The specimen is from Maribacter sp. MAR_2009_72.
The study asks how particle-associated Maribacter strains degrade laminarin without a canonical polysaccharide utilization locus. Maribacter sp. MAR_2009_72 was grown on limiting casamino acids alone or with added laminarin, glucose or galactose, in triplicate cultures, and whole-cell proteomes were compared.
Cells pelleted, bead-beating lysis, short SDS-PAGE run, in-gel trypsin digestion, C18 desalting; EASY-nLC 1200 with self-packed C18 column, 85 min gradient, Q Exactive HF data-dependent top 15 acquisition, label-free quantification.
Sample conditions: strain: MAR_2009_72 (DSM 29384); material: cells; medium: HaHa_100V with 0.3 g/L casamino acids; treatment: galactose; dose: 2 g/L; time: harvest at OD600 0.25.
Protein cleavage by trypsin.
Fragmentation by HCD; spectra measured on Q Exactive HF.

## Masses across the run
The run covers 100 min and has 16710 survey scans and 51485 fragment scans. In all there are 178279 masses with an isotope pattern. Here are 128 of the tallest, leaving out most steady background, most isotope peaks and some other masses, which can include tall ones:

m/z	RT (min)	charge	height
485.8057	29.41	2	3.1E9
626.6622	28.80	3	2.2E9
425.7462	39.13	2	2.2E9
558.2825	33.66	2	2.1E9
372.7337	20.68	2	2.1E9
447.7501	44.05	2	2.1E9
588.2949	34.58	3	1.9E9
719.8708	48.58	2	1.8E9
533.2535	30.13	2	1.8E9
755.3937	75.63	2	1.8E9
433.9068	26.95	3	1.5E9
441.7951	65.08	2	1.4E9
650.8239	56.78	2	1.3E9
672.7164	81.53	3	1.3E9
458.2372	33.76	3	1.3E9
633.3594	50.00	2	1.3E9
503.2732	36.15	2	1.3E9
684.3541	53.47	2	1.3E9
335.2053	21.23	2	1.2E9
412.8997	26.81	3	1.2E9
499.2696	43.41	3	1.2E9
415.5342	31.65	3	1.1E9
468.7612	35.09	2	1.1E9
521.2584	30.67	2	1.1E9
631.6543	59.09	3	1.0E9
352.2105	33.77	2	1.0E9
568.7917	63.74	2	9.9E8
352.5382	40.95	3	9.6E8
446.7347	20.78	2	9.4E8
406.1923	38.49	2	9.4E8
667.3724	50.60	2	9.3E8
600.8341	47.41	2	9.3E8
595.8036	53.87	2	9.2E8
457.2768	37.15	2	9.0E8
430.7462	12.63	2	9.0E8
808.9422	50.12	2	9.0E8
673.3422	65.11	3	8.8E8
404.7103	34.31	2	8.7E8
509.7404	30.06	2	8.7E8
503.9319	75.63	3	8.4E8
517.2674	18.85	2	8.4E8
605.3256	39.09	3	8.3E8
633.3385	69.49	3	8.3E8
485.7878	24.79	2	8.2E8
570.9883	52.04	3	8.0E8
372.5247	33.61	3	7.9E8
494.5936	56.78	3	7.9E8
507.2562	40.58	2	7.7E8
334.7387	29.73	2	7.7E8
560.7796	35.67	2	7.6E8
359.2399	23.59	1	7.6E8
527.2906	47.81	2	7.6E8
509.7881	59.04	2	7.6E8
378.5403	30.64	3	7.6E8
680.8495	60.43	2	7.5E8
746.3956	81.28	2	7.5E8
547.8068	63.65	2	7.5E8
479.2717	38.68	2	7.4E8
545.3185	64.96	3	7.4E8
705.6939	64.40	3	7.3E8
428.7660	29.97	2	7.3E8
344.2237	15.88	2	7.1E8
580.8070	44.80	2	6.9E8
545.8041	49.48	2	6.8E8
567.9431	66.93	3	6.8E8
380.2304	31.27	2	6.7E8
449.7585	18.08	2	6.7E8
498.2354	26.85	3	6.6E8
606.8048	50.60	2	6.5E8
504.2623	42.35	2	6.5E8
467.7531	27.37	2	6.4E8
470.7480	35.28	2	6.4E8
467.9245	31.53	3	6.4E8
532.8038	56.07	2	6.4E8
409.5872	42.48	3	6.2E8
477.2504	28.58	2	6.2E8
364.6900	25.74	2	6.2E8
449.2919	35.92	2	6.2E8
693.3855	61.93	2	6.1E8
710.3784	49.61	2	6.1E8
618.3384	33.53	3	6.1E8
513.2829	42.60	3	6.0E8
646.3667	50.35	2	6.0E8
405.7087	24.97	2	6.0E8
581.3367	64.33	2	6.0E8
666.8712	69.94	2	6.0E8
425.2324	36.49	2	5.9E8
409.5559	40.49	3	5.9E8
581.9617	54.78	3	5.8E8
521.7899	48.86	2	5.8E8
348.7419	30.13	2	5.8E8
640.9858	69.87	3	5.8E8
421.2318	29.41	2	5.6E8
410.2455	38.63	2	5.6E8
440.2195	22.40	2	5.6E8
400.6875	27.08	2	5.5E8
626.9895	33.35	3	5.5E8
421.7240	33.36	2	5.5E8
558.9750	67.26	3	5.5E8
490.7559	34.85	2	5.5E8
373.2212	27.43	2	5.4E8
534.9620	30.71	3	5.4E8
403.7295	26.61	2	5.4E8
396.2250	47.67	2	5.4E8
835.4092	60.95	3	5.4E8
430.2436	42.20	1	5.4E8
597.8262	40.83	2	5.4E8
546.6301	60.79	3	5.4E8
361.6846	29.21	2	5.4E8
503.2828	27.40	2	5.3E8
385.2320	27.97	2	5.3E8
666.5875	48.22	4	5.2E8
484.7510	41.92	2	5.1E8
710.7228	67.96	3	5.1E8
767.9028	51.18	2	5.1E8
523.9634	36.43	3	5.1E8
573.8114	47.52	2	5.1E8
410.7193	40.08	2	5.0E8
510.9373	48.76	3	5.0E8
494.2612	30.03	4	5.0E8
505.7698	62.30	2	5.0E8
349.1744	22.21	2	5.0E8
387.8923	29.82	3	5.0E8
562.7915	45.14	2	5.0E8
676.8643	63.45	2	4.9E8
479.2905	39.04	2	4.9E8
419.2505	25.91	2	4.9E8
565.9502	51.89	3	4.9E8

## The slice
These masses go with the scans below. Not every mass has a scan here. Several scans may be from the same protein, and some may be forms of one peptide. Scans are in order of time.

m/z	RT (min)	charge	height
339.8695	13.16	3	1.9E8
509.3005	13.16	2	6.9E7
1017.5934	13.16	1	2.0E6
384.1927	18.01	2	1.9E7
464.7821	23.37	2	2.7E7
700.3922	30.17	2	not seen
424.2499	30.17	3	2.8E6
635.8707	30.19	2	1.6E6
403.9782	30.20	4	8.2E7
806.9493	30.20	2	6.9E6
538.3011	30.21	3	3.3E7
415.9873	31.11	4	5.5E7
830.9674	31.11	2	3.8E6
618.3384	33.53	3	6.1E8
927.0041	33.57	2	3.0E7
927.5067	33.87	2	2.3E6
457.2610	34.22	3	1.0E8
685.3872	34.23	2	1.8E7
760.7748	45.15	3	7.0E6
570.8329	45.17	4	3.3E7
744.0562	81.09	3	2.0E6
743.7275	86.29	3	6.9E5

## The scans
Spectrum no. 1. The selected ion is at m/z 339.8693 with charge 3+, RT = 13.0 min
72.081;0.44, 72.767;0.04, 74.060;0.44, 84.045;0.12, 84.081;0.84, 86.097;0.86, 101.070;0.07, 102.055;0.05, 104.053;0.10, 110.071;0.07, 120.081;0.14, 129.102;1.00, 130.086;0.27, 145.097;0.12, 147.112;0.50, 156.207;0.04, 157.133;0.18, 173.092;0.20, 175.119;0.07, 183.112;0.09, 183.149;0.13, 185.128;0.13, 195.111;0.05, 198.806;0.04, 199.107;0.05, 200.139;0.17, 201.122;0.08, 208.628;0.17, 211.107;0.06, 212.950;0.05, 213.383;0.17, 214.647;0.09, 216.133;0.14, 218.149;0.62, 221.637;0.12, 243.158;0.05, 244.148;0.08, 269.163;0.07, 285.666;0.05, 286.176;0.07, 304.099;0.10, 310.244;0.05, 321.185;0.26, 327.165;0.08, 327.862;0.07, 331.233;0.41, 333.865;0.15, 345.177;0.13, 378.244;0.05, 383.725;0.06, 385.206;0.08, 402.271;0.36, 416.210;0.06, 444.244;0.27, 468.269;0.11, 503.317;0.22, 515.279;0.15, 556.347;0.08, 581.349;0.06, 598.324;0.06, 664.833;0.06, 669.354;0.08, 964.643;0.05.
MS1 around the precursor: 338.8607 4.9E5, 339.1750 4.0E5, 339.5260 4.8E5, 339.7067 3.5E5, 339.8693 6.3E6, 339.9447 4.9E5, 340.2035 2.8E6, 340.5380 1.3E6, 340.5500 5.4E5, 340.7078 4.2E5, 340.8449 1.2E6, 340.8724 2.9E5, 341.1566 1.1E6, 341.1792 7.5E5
First choice: SKEVATAIAK, probability 99%
Source protein: Small ribosomal subunit protein uS5 (rpsE, A0A1H4NCK1, Maribacter dokdonensis)
Peak labels: 72.081: Imm-V | 74.060: y1++ | 84.045: Imm-E-H2O | 84.081: Imm-K-NH3 | 86.097: Imm-L/I | 102.055: Imm-E | 129.102: y1-H2O | 130.086: y1-NH3 | 147.112: y1 | 157.133: internal AI-CO | 173.092: b3++ | 185.128: internal AI | 199.107: b2-NH3 | 200.139: y2-H2O | 201.122: y2-NH3 | 216.133: b2 | 218.149: y2 | 243.158: y5-H2O++ | 286.176: internal TAI | 327.165: b3-H2O | 331.233: y3 | 333.865: prec-H2O+++ | 345.177: b3 | 402.271: y4 | 444.244: b4 | 503.317: y5 | 515.279: b5 | 556.347: y6-H2O | 598.324: b6-H2O | 669.354: b7-H2O

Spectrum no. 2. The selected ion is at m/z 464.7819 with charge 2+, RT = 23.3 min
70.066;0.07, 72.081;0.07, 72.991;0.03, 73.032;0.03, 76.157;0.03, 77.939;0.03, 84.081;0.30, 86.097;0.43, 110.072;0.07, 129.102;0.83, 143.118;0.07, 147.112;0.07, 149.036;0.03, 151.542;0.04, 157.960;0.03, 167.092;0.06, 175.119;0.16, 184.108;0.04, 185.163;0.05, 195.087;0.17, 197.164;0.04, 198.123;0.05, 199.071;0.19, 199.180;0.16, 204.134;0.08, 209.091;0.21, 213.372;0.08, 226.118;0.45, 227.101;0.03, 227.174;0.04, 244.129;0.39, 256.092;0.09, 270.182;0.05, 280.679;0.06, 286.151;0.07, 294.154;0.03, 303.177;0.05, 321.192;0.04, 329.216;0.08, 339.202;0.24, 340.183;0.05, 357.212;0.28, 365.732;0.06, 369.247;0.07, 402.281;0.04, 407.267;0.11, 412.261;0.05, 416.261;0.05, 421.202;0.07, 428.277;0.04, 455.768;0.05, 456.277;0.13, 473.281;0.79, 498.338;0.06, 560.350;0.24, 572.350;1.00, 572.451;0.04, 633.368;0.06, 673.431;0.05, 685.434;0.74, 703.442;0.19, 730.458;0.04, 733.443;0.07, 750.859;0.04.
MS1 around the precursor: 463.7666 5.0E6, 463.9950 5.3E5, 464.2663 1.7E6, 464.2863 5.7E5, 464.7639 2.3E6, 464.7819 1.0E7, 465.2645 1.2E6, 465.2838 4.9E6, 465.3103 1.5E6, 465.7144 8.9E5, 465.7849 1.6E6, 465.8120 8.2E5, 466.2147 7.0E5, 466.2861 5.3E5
First choice: DKLVGIQR, probability 99%
Source protein: Small ribosomal subunit protein uS5 (rpsE, A0A1H4NCK1, Maribacter dokdonensis)
Peak labels: 72.081: Imm-V | 84.081: Imm-K-NH3 | 86.097: Imm-L/I | 175.119: y1 | 226.118: b2-H2O | 227.101: b2-NH3 | 244.129: b2 | 270.182: internal LVG | 286.151: y2-NH3 | 303.177: y2 | 329.216: a3 | 339.202: b3-H2O | 340.183: b3-NH3 | 357.212: b3 | 407.267: y7++ | 416.261: y3 | 456.277: b4 | 473.281: y4 | 572.350: y5 | 685.434: y6

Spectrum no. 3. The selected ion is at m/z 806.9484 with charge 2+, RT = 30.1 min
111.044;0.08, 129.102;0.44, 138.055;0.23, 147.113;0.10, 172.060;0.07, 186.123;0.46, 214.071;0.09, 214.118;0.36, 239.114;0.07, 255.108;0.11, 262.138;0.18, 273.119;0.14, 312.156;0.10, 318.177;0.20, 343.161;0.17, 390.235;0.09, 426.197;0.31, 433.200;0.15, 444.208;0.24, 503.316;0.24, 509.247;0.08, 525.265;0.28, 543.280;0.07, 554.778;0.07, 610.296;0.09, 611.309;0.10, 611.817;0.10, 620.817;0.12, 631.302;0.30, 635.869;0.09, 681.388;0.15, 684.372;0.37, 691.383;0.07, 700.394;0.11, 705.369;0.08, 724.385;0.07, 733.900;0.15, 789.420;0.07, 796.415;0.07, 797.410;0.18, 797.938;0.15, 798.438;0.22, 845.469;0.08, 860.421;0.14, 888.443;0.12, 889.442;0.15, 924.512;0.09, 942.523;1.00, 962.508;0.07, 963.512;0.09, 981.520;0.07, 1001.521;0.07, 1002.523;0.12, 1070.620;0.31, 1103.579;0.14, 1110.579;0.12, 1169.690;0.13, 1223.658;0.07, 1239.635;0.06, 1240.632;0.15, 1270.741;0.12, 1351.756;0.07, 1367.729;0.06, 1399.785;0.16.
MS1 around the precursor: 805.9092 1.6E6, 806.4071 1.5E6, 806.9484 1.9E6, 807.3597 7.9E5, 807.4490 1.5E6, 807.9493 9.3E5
First choice: NVETVKPGGLDLKDK, probability 99%
Source protein: Small ribosomal subunit protein uS5 (rpsE, A0A1H4NCK1, Maribacter dokdonensis)
Peak labels: 129.102: y1-H2O | 147.113: y1 | 186.123: a2 | 214.118: b2 | 262.138: y2 | 343.161: b3 | 390.235: y3 | 426.197: b4-H2O | 444.208: b4 | 503.316: y4 | 525.265: b5-H2O | 543.280: b5 | 635.869: y12++ | 691.383: y13-H2O++ | 700.394: y13++ | 733.900: b14++ | 797.938: prec-H2O++ | 798.438: prec-NH3++ | 845.469: y8 | 924.512: y9-H2O | 942.523: y9 | 1070.620: y10 | 1110.579: b11 | 1169.690: y11 | 1223.658: b12 | 1270.741: y12 | 1351.756: b13 | 1399.785: y13

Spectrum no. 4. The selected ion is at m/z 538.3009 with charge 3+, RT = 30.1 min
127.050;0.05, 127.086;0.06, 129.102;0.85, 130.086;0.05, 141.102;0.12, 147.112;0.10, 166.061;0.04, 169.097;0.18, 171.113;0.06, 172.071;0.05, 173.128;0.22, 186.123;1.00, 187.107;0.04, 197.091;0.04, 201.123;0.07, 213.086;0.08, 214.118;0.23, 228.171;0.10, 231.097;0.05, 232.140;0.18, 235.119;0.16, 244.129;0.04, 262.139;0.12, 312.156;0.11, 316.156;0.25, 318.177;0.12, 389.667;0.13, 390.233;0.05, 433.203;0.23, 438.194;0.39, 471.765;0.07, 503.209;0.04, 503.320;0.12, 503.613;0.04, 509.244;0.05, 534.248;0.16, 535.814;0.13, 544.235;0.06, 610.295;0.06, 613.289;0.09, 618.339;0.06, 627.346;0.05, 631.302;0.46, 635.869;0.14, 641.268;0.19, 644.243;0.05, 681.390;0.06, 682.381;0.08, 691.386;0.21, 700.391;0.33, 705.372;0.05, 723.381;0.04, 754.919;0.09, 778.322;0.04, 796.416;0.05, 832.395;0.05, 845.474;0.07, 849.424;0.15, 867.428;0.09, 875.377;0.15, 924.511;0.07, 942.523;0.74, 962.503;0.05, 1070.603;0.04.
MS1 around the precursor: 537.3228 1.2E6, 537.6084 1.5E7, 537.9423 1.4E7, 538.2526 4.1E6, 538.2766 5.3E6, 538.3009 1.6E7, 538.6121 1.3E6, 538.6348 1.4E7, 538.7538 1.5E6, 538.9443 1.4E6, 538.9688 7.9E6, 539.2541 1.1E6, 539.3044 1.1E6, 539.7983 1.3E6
The same neutral mass as scan 3, at another charge and at about the same time. Shared peaks include scan 3's y1, y2, y3, y4, y8, y9, y12++ and y13++.
First choice: NVETVKPGGLDLKDK, probability 99%
Source protein: Small ribosomal subunit protein uS5 (rpsE, A0A1H4NCK1, Maribacter dokdonensis)
Peak labels: 129.102: y1-H2O | 130.086: y1-NH3 | 147.112: y1 | 186.123: a2 | 187.107: y3-NH3++ | 197.091: b2-NH3 | 214.118: b2 | 244.129: y2-H2O | 262.139: y2 | 390.233: y3 | 471.765: y9++ | 503.320: y4 | 535.814: y10++ | 618.339: y5 | 635.869: y12++ | 691.386: y13-H2O++ | 700.391: y13++ | 845.474: y8 | 924.511: y9-H2O | 942.523: y9

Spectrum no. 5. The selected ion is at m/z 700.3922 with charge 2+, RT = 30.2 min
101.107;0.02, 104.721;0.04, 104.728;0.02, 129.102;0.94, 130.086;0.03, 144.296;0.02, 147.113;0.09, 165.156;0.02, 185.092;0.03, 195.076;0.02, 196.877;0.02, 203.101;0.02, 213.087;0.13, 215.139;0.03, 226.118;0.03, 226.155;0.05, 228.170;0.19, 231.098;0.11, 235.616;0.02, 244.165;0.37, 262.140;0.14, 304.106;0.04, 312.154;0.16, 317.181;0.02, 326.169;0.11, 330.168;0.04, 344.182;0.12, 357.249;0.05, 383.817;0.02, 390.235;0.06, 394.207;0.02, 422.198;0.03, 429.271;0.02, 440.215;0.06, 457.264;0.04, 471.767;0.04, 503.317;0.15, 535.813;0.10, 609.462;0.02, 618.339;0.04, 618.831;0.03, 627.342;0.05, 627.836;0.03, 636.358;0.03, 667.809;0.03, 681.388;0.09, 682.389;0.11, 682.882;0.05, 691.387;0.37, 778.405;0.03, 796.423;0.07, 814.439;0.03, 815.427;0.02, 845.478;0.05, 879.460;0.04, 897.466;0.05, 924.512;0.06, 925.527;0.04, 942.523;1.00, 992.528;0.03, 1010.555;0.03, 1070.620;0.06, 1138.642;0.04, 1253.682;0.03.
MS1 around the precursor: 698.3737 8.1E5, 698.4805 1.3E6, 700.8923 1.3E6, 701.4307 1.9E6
Relative to scan 4, the neutral mass is about 213.11 Da lighter. The peaks in common include scan 4's y2, y3, y4, y5, y8, y9, y9++ and y10++.
First choice: ETVKPGGLDLKDK, probability 99%
Source protein: Small ribosomal subunit protein uS5 (rpsE, A0A1H4NCK1, Maribacter dokdonensis)
Peak labels: 101.107: Imm-K | 129.102: y1-H2O | 130.086: y1-NH3 | 147.113: y1 | 203.101: a2 | 213.087: b2-H2O | 226.155: internal KP | 228.170: internal VK | 231.098: b2 | 262.140: y2 | 312.154: b3-H2O | 330.168: b3 | 390.235: y3 | 440.215: internal PGGLD | 471.767: y9++ | 503.317: y4 | 535.813: y10++ | 618.339: y5 | 618.831: b12-NH3++ | 627.342: b12++ | 691.387: prec-H2O++ | 845.478: y8 | 879.460: b9-H2O | 897.466: b9 | 924.512: y9-H2O | 942.523: y9 | 992.528: b10-H2O | 1010.555: b10 | 1070.620: y10 | 1138.642: b11 | 1253.682: b12

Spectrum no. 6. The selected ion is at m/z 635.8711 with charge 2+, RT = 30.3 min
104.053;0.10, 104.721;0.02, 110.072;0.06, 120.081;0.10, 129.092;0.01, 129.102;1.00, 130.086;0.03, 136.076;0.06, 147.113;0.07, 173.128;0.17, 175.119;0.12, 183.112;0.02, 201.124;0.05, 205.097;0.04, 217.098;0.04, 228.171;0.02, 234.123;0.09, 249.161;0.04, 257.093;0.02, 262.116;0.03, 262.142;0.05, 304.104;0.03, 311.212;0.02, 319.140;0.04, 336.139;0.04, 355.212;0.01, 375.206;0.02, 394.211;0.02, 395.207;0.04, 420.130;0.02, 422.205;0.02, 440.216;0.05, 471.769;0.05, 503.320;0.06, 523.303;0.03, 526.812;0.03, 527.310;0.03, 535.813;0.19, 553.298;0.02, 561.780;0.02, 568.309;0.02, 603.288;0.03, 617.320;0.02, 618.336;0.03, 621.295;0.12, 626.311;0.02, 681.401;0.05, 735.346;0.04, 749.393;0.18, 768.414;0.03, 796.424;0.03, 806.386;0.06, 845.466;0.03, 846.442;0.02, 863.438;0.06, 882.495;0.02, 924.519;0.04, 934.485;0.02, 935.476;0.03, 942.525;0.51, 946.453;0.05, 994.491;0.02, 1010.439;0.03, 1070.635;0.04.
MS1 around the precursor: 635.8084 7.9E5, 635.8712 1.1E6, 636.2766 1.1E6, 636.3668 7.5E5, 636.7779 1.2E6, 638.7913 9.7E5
Relative to scan 5, the neutral mass is about 129.04 Da lighter. The peaks in common include scan 5's y2, y4, y5, y8, y9, y9++, y10 and y10++. Moved by the same mass: scan 5's b3 to 201.124 (b2 here), b9 to 768.414 (b8 here).
First choice: TVKPGGLDLKDK, probability 99%
Source protein: Small ribosomal subunit protein uS5 (rpsE, A0A1H4NCK1, Maribacter dokdonensis)
Peak labels: 129.102: y1-H2O | 130.086: y1-NH3 | 147.113: y1 | 173.128: a2 | 183.112: b2-H2O | 201.124: b2 | 262.142: y2 | 311.212: b3-H2O | 440.216: internal PGGLD | 471.769: y9++ | 503.320: y4 | 526.812: y10-H2O++ | 527.310: y10-NH3++ | 535.813: y10++ | 553.298: internal PGGLDL | 618.336: y5 | 768.414: b8 | 845.466: y8 | 924.519: y9-H2O | 942.525: y9 | 1070.635: y10

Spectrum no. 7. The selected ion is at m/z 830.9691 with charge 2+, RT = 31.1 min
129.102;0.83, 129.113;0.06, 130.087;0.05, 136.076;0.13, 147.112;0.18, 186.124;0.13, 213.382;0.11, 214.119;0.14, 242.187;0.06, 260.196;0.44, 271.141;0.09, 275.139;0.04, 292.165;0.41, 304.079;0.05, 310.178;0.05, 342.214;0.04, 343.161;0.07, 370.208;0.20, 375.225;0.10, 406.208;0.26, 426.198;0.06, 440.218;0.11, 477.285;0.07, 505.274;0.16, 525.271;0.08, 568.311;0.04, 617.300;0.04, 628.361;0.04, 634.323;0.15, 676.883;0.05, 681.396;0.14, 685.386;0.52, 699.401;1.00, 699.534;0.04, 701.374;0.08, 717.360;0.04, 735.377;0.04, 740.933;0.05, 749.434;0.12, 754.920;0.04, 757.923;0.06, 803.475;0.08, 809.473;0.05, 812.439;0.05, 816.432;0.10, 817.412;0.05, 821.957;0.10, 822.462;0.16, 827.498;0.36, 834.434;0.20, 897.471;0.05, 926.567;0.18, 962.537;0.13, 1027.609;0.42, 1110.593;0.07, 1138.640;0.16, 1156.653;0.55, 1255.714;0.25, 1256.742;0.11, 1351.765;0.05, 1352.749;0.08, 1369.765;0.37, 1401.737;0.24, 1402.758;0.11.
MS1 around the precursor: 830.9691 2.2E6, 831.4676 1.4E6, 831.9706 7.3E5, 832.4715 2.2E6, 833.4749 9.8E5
First choice: YKNVETVKPGGLDLK, probability 99%
Source protein: Small ribosomal subunit protein uS5 (rpsE, A0A1H4NCK1, Maribacter dokdonensis)
Peak labels: 129.102: y1-H2O | 130.087: y1-NH3 | 136.076: Imm-Y | 147.112: y1 | 186.124: internal NV-CO | 214.119: internal NV | 242.187: y2-H2O | 260.196: y2 | 275.139: b2-NH3 | 292.165: b2 | 342.214: internal KNV | 343.161: internal NVE | 375.225: y3 | 406.208: b3 | 477.285: a4 | 505.274: b4 | 617.300: b5-NH3 | 628.361: y12++ | 634.323: b5 | 681.396: y7-H2O | 685.386: y13++ | 699.401: y7 | 701.374: b13++ | 717.360: b6-H2O | 749.434: y14++ | 757.923: b14++ | 816.432: b7-H2O | 817.412: b7-NH3 | 821.957: prec-H2O++ | 822.462: prec-NH3++ | 827.498: y8 | 834.434: b7 | 926.567: y9 | 962.537: b8 | 1027.609: y10 | 1138.640: y11-H2O | 1156.653: y11 | 1255.714: y12 | 1351.765: y13-H2O | 1352.749: y13-NH3 | 1369.765: y13 | 1401.737: b13

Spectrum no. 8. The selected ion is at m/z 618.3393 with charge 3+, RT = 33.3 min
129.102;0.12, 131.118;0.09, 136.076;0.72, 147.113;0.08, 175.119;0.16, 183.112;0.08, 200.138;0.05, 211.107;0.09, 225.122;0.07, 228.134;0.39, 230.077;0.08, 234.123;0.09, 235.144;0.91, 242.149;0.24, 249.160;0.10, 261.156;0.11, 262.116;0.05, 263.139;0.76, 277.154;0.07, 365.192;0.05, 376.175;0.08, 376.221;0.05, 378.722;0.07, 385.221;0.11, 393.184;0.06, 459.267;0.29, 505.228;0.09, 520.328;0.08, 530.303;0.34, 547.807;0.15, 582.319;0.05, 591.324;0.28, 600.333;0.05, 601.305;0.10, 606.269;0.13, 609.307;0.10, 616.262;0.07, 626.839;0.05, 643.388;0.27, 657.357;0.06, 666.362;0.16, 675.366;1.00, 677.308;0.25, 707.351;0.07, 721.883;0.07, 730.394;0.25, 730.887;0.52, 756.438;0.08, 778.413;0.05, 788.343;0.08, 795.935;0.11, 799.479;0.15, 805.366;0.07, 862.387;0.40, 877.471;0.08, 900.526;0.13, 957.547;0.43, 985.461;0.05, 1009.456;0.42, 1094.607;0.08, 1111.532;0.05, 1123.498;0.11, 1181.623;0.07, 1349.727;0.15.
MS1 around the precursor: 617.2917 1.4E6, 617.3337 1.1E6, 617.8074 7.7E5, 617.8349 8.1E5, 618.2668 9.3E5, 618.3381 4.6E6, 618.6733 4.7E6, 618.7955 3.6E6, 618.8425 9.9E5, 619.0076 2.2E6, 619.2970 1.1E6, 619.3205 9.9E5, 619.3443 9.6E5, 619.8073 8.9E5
First choice: VYIQPASHGTGVIAGGAVR, probability 99%
Source protein: Small ribosomal subunit protein uS5 (rpsE, A0A1H4NCK1, Maribacter dokdonensis)
Peak labels: 136.076: Imm-Y | 175.119: y1 | 235.144: a2 | 242.149: internal IQ | 249.160: internal YI-CO | 263.139: b2 | 277.154: internal YI | 376.221: b3 | 385.221: y4-NH3 | 393.184: internal PASH | 459.267: y5 | 530.303: y6 | 547.807: y12++ | 582.319: y13-H2O++ | 591.324: y13++ | 626.839: y14++ | 643.388: y7 | 666.362: y15-H2O++ | 675.366: y15++ | 730.394: y16-H2O++ | 730.887: y16-NH3++ | 795.935: y17++ | 799.479: y9 | 877.471: y18++ | 900.526: y10 | 957.547: y11 | 1094.607: y12 | 1349.727: y15
Probably mixed in: INFGQATEDGGK (2+), giving 147.113: y1 | 228.134: b2 | 261.156: y3 | 505.228: y5 | 606.269: y6 | 677.308: y7 | 805.366: y8 | 862.387: y9 | 1009.456: y10 | 1123.498: y11

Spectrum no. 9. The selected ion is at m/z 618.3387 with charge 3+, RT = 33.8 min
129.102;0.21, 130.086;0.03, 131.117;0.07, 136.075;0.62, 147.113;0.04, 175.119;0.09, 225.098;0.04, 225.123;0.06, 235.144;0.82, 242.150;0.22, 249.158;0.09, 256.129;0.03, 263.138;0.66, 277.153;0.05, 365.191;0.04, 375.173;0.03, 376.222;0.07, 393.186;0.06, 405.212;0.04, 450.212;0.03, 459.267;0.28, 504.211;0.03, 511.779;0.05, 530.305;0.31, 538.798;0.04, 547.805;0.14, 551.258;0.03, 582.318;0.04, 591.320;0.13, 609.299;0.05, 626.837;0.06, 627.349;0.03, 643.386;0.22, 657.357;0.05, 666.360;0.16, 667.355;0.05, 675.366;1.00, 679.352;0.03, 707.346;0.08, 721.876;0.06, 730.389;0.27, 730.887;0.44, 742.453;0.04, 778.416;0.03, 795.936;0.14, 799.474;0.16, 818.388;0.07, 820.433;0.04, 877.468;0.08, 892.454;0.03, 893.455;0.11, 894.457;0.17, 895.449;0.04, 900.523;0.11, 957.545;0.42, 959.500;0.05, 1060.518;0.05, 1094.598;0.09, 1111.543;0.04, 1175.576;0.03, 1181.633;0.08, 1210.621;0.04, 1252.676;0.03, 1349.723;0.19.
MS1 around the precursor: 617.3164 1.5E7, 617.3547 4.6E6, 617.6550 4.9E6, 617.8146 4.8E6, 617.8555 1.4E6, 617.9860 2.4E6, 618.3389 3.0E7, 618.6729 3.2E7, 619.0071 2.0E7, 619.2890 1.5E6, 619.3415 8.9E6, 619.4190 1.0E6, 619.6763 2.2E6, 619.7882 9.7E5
Same precursor as scan 8. Shared peaks include scan 8's y12, y12++, y13++, y14++, y15, y15++, y17++ and y18++.
First choice: VYIQPASHGTGVIAGGAVR, probability 99%
Source protein: Small ribosomal subunit protein uS5 (rpsE, A0A1H4NCK1, Maribacter dokdonensis)
Peak labels: 136.075: Imm-Y | 175.119: y1 | 225.098: internal SH | 235.144: a2 | 242.150: internal IQ | 249.158: internal YI-CO | 256.129: internal PAS | 263.138: b2 | 277.153: internal YI | 376.222: b3 | 393.186: internal PASH | 405.212: internal YIQ | 459.267: y5 | 530.305: y6 | 538.798: y12-H2O++ | 547.805: y12++ | 551.258: internal PASHGT | 582.318: y13-H2O++ | 591.320: y13++ | 626.837: y14++ | 643.386: y7 | 666.360: y15-H2O++ | 675.366: y15++ | 730.389: y16-H2O++ | 730.887: y16-NH3++ | 742.453: y8 | 795.936: y17++ | 799.474: y9 | 877.468: y18++ | 900.523: y10 | 957.545: y11 | 1094.598: y12 | 1111.543: b11 | 1181.633: y13 | 1210.621: b12 | 1252.676: y14 | 1349.723: y15

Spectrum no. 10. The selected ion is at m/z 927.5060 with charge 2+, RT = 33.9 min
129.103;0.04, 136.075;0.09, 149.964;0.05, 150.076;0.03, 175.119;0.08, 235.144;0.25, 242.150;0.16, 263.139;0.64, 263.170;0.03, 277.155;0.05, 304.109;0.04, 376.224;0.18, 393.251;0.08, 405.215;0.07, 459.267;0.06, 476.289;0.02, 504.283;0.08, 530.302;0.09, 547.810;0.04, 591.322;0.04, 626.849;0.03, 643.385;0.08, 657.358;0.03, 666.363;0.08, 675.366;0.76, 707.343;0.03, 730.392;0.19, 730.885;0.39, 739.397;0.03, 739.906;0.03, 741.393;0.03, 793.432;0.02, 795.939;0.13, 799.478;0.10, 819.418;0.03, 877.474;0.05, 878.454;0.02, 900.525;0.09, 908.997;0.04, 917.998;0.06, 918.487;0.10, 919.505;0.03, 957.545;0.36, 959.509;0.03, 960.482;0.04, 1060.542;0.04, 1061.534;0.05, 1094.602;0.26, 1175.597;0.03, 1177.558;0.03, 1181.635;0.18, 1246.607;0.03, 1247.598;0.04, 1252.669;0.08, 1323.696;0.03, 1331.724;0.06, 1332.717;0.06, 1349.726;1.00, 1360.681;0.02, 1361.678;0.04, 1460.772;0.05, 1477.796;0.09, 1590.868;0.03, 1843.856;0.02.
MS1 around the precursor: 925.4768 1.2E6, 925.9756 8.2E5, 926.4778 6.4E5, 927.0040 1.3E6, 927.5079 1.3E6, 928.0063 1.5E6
First choice: VYIQPASHGTGVIAGGAVR at M+1, probability 99%
Source protein: Small ribosomal subunit protein uS5 (rpsE, A0A1H4NCK1, Maribacter dokdonensis)
Peak labels: 136.075: Imm-Y | 175.119: y1 | 235.144: a2 | 242.150: internal IQ | 263.139: b2 | 277.155: internal YI | 376.224: b3 | 405.215: internal YIQ | 459.267: y5 | 476.289: a4 | 504.283: b4 | 530.302: y6 | 547.810: y12++ | 591.322: y13++ | 626.849: y14++ | 643.385: y7 | 666.363: y15-H2O++ | 675.366: y15++ | 730.392: y16-H2O++ | 730.885: y16-NH3++ | 739.397: y16++ | 741.393: b7-H2O | 795.939: y17++ | 799.478: y9 | 877.474: y18++ | 878.454: b8-H2O | 900.525: y10 | 917.998: prec-H2O++ | 918.487: prec-NH3++ | 957.545: y11 | 1094.602: y12 | 1181.635: y13 | 1252.669: y14 | 1323.696: b13 | 1331.724: y15-H2O | 1332.717: y15-NH3 | 1349.726: y15 | 1460.772: y16-NH3 | 1477.796: y16 | 1590.868: y17

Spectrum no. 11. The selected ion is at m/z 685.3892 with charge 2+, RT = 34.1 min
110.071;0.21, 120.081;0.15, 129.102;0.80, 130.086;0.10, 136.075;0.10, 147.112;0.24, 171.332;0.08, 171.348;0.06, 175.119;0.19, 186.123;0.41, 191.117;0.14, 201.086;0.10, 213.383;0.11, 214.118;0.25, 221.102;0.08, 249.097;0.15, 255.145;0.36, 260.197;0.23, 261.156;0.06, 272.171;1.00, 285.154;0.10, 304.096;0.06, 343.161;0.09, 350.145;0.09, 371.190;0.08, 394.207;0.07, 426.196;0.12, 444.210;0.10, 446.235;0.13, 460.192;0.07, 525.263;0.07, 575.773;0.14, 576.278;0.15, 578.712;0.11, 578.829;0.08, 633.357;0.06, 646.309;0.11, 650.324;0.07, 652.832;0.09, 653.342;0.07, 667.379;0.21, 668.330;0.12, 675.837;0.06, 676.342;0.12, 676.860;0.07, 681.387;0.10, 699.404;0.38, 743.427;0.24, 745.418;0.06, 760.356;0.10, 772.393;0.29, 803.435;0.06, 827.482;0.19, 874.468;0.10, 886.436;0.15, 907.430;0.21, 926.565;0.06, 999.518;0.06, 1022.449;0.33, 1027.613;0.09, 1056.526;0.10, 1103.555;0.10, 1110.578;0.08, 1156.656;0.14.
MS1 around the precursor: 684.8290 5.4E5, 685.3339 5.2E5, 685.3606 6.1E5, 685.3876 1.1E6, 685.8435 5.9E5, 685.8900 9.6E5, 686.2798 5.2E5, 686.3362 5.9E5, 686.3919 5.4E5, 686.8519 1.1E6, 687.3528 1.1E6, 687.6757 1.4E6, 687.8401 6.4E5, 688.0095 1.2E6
Compared with scan 4, this peptide measures about 243.12 Da lighter. Recurring here: scan 4's b2 and y1. Moved by the same mass, divided by the ion's charge: scan 4's y4 to 260.197 (y2 here), y9 to 699.404 (y7 here), y13++ to 578.829 (y11++ here).
First choice: NVETVKPGGLDLK, probability 99%
Source protein: Small ribosomal subunit protein uS5 (rpsE, A0A1H4NCK1, Maribacter dokdonensis)
Peak labels: 129.102: y1-H2O | 130.086: y1-NH3 | 147.112: y1 | 186.123: a2 | 214.118: b2 | 260.197: y2 | 343.161: b3 | 426.196: b4-H2O | 444.210: b4 | 525.263: b5-H2O | 578.829: y11++ | 681.387: y7-H2O | 699.404: y7 | 926.565: y9 | 1027.613: y10 | 1110.578: b11 | 1156.656: y11

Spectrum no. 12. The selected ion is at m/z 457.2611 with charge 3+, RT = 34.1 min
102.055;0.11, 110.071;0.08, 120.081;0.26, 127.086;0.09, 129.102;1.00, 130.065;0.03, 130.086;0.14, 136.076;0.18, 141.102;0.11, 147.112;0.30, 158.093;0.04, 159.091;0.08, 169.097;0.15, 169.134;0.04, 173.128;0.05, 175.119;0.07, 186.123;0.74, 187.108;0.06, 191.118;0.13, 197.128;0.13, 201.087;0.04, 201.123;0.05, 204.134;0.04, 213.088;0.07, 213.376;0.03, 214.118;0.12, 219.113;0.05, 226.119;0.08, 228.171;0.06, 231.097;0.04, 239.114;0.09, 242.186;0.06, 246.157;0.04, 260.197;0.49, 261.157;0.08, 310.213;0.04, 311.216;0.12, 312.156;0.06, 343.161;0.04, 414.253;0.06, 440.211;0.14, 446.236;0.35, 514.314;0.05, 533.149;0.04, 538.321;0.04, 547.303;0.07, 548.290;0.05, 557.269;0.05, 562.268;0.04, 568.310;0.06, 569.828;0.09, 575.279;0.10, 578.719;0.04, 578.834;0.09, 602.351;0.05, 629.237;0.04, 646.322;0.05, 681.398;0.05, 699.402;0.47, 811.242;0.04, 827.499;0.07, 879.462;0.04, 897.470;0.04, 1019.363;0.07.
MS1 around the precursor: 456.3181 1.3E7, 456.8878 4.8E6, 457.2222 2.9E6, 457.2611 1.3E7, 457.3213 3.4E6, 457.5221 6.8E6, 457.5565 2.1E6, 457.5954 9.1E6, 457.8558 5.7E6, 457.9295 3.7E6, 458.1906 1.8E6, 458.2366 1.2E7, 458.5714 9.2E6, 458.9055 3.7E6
The same neutral mass as scan 11, in a different charge state and at about the same time. The peaks in common include scan 11's b2, b3, y1, y2, y7 and y11++.
First choice: NVETVKPGGLDLK, probability 99%
Source protein: Small ribosomal subunit protein uS5 (rpsE, A0A1H4NCK1, Maribacter dokdonensis)
Peak labels: 102.055: Imm-E | 129.102: y1-H2O | 130.086: y1-NH3 | 147.112: y1 | 186.123: a2 | 214.118: b2 | 242.186: y2-H2O | 260.197: y2 | 343.161: b3 | 414.253: y8++ | 440.211: internal PGGLD | 514.314: y10++ | 569.828: y11-H2O++ | 578.834: y11++ | 602.351: y6 | 681.398: y7-H2O | 699.402: y7 | 827.499: y8

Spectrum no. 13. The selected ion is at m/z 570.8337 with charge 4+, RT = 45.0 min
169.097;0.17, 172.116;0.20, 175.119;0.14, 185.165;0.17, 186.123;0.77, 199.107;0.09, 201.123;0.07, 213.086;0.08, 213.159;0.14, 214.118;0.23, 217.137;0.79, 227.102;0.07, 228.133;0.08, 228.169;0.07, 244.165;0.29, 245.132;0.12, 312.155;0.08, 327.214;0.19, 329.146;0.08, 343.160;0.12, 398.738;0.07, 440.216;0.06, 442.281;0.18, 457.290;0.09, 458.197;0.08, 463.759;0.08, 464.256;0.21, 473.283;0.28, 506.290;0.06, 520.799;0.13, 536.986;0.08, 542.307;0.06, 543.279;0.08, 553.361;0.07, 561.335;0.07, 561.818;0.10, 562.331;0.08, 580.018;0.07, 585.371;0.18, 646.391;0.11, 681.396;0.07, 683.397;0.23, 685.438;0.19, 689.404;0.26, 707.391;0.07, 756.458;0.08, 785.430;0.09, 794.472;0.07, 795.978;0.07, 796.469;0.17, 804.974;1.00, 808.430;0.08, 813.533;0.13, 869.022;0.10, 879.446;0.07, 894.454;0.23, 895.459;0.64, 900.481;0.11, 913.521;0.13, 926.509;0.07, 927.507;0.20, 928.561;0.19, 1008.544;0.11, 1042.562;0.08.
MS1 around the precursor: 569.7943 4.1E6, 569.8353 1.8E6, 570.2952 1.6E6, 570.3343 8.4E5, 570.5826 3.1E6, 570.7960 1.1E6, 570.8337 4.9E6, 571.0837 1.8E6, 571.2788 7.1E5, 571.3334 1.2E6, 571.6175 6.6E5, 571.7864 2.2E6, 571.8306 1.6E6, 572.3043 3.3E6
First choice: NVETVKPGGLDLKDKLVGIQR at M+1, probability 99%
Source protein: Small ribosomal subunit protein uS5 (rpsE, A0A1H4NCK1, Maribacter dokdonensis)
Peak labels: 175.119: y1 | 185.165: internal LV-CO | 186.123: a2 | 201.123: internal TV | 213.159: internal LV | 214.118: b2 | 228.133: internal GGL | 228.169: internal VK | 343.160: b3 | 440.216: internal PGGLD | 473.283: y4 | 536.986: y15+++ | 543.279: b5 | 585.371: y10++ | 646.391: y18+++ | 685.438: y6 | 689.404: y19+++ | 756.458: y14++ | 795.978: y15-H2O++ | 796.469: y15-NH3++ | 804.974: y15++ | 808.430: b8-NH3 | 813.533: y7 | 869.022: y16++ | 928.561: y8

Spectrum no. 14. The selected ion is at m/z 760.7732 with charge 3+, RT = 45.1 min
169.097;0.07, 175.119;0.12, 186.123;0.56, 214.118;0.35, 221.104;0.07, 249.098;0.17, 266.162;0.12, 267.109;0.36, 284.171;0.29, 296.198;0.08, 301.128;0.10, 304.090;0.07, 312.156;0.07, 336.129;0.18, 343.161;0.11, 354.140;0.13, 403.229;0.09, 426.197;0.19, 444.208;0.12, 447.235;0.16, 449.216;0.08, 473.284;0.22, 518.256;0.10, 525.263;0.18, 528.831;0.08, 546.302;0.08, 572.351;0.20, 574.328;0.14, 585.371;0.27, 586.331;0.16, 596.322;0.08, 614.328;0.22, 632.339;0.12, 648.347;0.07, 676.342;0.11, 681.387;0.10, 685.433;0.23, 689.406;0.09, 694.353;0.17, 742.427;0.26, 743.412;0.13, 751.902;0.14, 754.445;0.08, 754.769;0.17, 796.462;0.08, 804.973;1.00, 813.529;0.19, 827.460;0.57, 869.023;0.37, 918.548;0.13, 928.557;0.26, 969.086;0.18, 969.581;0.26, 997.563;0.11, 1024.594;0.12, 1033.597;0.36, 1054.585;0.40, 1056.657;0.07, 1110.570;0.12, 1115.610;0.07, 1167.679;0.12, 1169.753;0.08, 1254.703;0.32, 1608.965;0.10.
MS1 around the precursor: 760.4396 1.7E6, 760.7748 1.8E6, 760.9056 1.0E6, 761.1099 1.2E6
First choice: NVETVKPGGLDLKDKLVGIQR at M+1, probability 99%
Source protein: Small ribosomal subunit protein uS5 (rpsE, A0A1H4NCK1, Maribacter dokdonensis)
Peak labels: 175.119: y1 | 186.123: a2 | 214.118: b2 | 343.161: b3 | 426.197: b4-H2O | 444.208: b4 | 473.284: y4 | 525.263: b5-H2O | 528.831: y9++ | 572.351: y5 | 585.371: y10++ | 685.433: y6 | 689.406: y19+++ | 754.445: prec-H2O+++ | 754.769: prec-NH3+++ | 796.462: y15-NH3++ | 804.973: y15++ | 813.529: y7 | 869.023: y16++ | 918.548: y17++ | 928.557: y8 | 969.086: y18++ | 969.581: y18++ isotope | 1024.594: y19-H2O++ | 1033.597: y19++ | 1056.657: y9 | 1110.570: b11 | 1169.753: y10 | 1608.965: y15

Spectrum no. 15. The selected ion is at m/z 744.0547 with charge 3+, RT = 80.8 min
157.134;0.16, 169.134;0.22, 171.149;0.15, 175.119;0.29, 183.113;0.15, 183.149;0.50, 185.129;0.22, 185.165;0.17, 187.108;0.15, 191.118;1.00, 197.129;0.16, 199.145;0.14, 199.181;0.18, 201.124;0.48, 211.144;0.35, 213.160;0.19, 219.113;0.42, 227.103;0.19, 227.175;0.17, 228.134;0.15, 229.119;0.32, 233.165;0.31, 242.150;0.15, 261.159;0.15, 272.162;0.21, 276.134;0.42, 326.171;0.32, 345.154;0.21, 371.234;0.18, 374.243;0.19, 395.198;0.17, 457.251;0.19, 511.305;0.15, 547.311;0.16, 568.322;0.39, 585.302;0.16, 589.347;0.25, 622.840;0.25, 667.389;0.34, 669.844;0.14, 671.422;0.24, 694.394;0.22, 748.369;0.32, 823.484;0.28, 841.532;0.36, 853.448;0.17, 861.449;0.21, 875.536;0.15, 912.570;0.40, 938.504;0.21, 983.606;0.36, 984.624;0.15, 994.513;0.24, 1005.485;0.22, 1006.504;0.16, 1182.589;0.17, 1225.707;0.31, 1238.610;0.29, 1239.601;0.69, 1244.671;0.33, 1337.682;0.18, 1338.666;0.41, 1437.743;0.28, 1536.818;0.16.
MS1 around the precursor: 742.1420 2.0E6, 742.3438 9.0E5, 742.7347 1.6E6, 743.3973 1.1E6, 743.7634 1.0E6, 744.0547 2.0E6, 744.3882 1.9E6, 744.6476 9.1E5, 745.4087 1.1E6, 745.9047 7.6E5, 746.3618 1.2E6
First choice: AFGFSAIVVVGDEN[+0.9840]GVVGHGLGK, probability 98%
Source protein: Small ribosomal subunit protein uS5 (rpsE, A0A1H4NCK1, Maribacter dokdonensis)
Peak labels: 187.108: y2-NH3 | 191.118: a2 | 219.113: b2 | 228.134: internal GLG | 272.162: internal SAI | 276.134: b3 | 374.243: y4 | 511.305: y5 | 568.322: y6 | 667.389: y7 | 669.844: y14++ | 823.484: y9 | 938.504: y10 | 1005.485: b21-NH3++ | 1182.589: y12 | 1239.601: y13 | 1338.666: y14 | 1437.743: y15 | 1536.818: y16

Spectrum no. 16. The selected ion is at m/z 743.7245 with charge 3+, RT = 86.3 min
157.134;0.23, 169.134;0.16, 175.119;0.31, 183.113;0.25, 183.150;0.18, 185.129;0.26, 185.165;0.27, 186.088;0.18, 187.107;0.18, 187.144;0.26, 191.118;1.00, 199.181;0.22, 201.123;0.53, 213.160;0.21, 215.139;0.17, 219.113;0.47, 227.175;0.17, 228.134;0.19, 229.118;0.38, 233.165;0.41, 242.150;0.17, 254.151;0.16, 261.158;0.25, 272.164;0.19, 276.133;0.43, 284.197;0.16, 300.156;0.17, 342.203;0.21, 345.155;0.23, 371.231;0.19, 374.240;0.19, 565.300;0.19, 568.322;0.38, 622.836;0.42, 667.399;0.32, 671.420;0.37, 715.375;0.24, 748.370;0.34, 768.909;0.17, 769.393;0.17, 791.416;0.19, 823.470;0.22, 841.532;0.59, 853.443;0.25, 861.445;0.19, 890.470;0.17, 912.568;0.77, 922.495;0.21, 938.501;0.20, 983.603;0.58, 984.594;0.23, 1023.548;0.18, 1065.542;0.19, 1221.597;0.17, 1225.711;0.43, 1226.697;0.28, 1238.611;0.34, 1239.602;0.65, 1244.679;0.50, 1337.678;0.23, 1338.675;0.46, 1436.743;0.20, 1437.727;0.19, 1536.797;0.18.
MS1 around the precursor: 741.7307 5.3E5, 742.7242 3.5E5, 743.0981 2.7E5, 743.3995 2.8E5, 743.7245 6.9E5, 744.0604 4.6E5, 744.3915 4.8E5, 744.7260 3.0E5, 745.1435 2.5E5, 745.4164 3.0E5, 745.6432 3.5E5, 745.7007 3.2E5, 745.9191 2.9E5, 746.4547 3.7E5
Relative to scan 15, the neutral mass is about 0.99 Da lighter. Shared peaks include that scan's b2, b3, y4, y6, y7 and y9. Moved by the same mass: scan 15's y13 to 1238.611, y14 to 1337.678, y15 to 1436.743.
First choice: AFGFSAIVVVGDENGVVGHGLGK, probability 90%
Source protein: Small ribosomal subunit protein uS5 (rpsE, A0A1H4NCK1, Maribacter dokdonensis)
Peak labels: 187.107: y2-NH3 | 191.118: a2 | 219.113: b2 | 228.134: internal GLG | 276.133: b3 | 284.197: internal AIV | 371.231: internal SAIV | 374.240: y4 | 568.322: y6 | 667.399: y7 | 823.470: y9 | 1221.597: y13-NH3 | 1238.611: y13 | 1337.678: y14 | 1436.743: y15

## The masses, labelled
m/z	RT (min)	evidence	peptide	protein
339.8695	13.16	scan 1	SKEVATAIAK	rpsE
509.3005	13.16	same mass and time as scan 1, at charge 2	SKEVATAIAK	rpsE
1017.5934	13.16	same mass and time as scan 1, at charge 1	SKEVATAIAK	rpsE
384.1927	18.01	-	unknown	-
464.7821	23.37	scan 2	DKLVGIQR	rpsE
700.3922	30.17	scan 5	ETVKPGGLDLKDK	rpsE
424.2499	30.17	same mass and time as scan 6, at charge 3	TVKPGGLDLKDK	rpsE
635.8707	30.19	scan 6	TVKPGGLDLKDK	rpsE
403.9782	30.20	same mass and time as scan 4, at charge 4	NVETVKPGGLDLKDK	rpsE
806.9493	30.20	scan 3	NVETVKPGGLDLKDK	rpsE
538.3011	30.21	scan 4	NVETVKPGGLDLKDK	rpsE
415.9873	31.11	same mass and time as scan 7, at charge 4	YKNVETVKPGGLDLK	rpsE
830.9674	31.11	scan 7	YKNVETVKPGGLDLK	rpsE
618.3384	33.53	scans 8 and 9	VYIQPASHGTGVIAGGAVR	rpsE
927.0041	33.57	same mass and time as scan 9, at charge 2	VYIQPASHGTGVIAGGAVR	rpsE
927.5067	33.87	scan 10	VYIQPASHGTGVIAGGAVR at M+1	rpsE
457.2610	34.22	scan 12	NVETVKPGGLDLK	rpsE
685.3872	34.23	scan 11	NVETVKPGGLDLK	rpsE
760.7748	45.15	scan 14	NVETVKPGGLDLKDKLVGIQR at M+1	rpsE
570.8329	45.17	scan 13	NVETVKPGGLDLKDKLVGIQR at M+1	rpsE
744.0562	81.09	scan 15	AFGFSAIVVVGDEN[+0.9840]GVVGHGLGK	rpsE
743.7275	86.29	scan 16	AFGFSAIVVVGDENGVVGHGLGK	rpsE

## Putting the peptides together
- Scans 1, 2, 3, 4, 5, 6, 7, 8, 9, 10, 11, 12, 13, 14, 15 and 16: 10 peptides of Small ribosomal subunit protein uS5 (rpsE, A0A1H4NCK1, Maribacter dokdonensis). These scans cover residues 5-27, 37-69 and 101-119 of its 174 residues.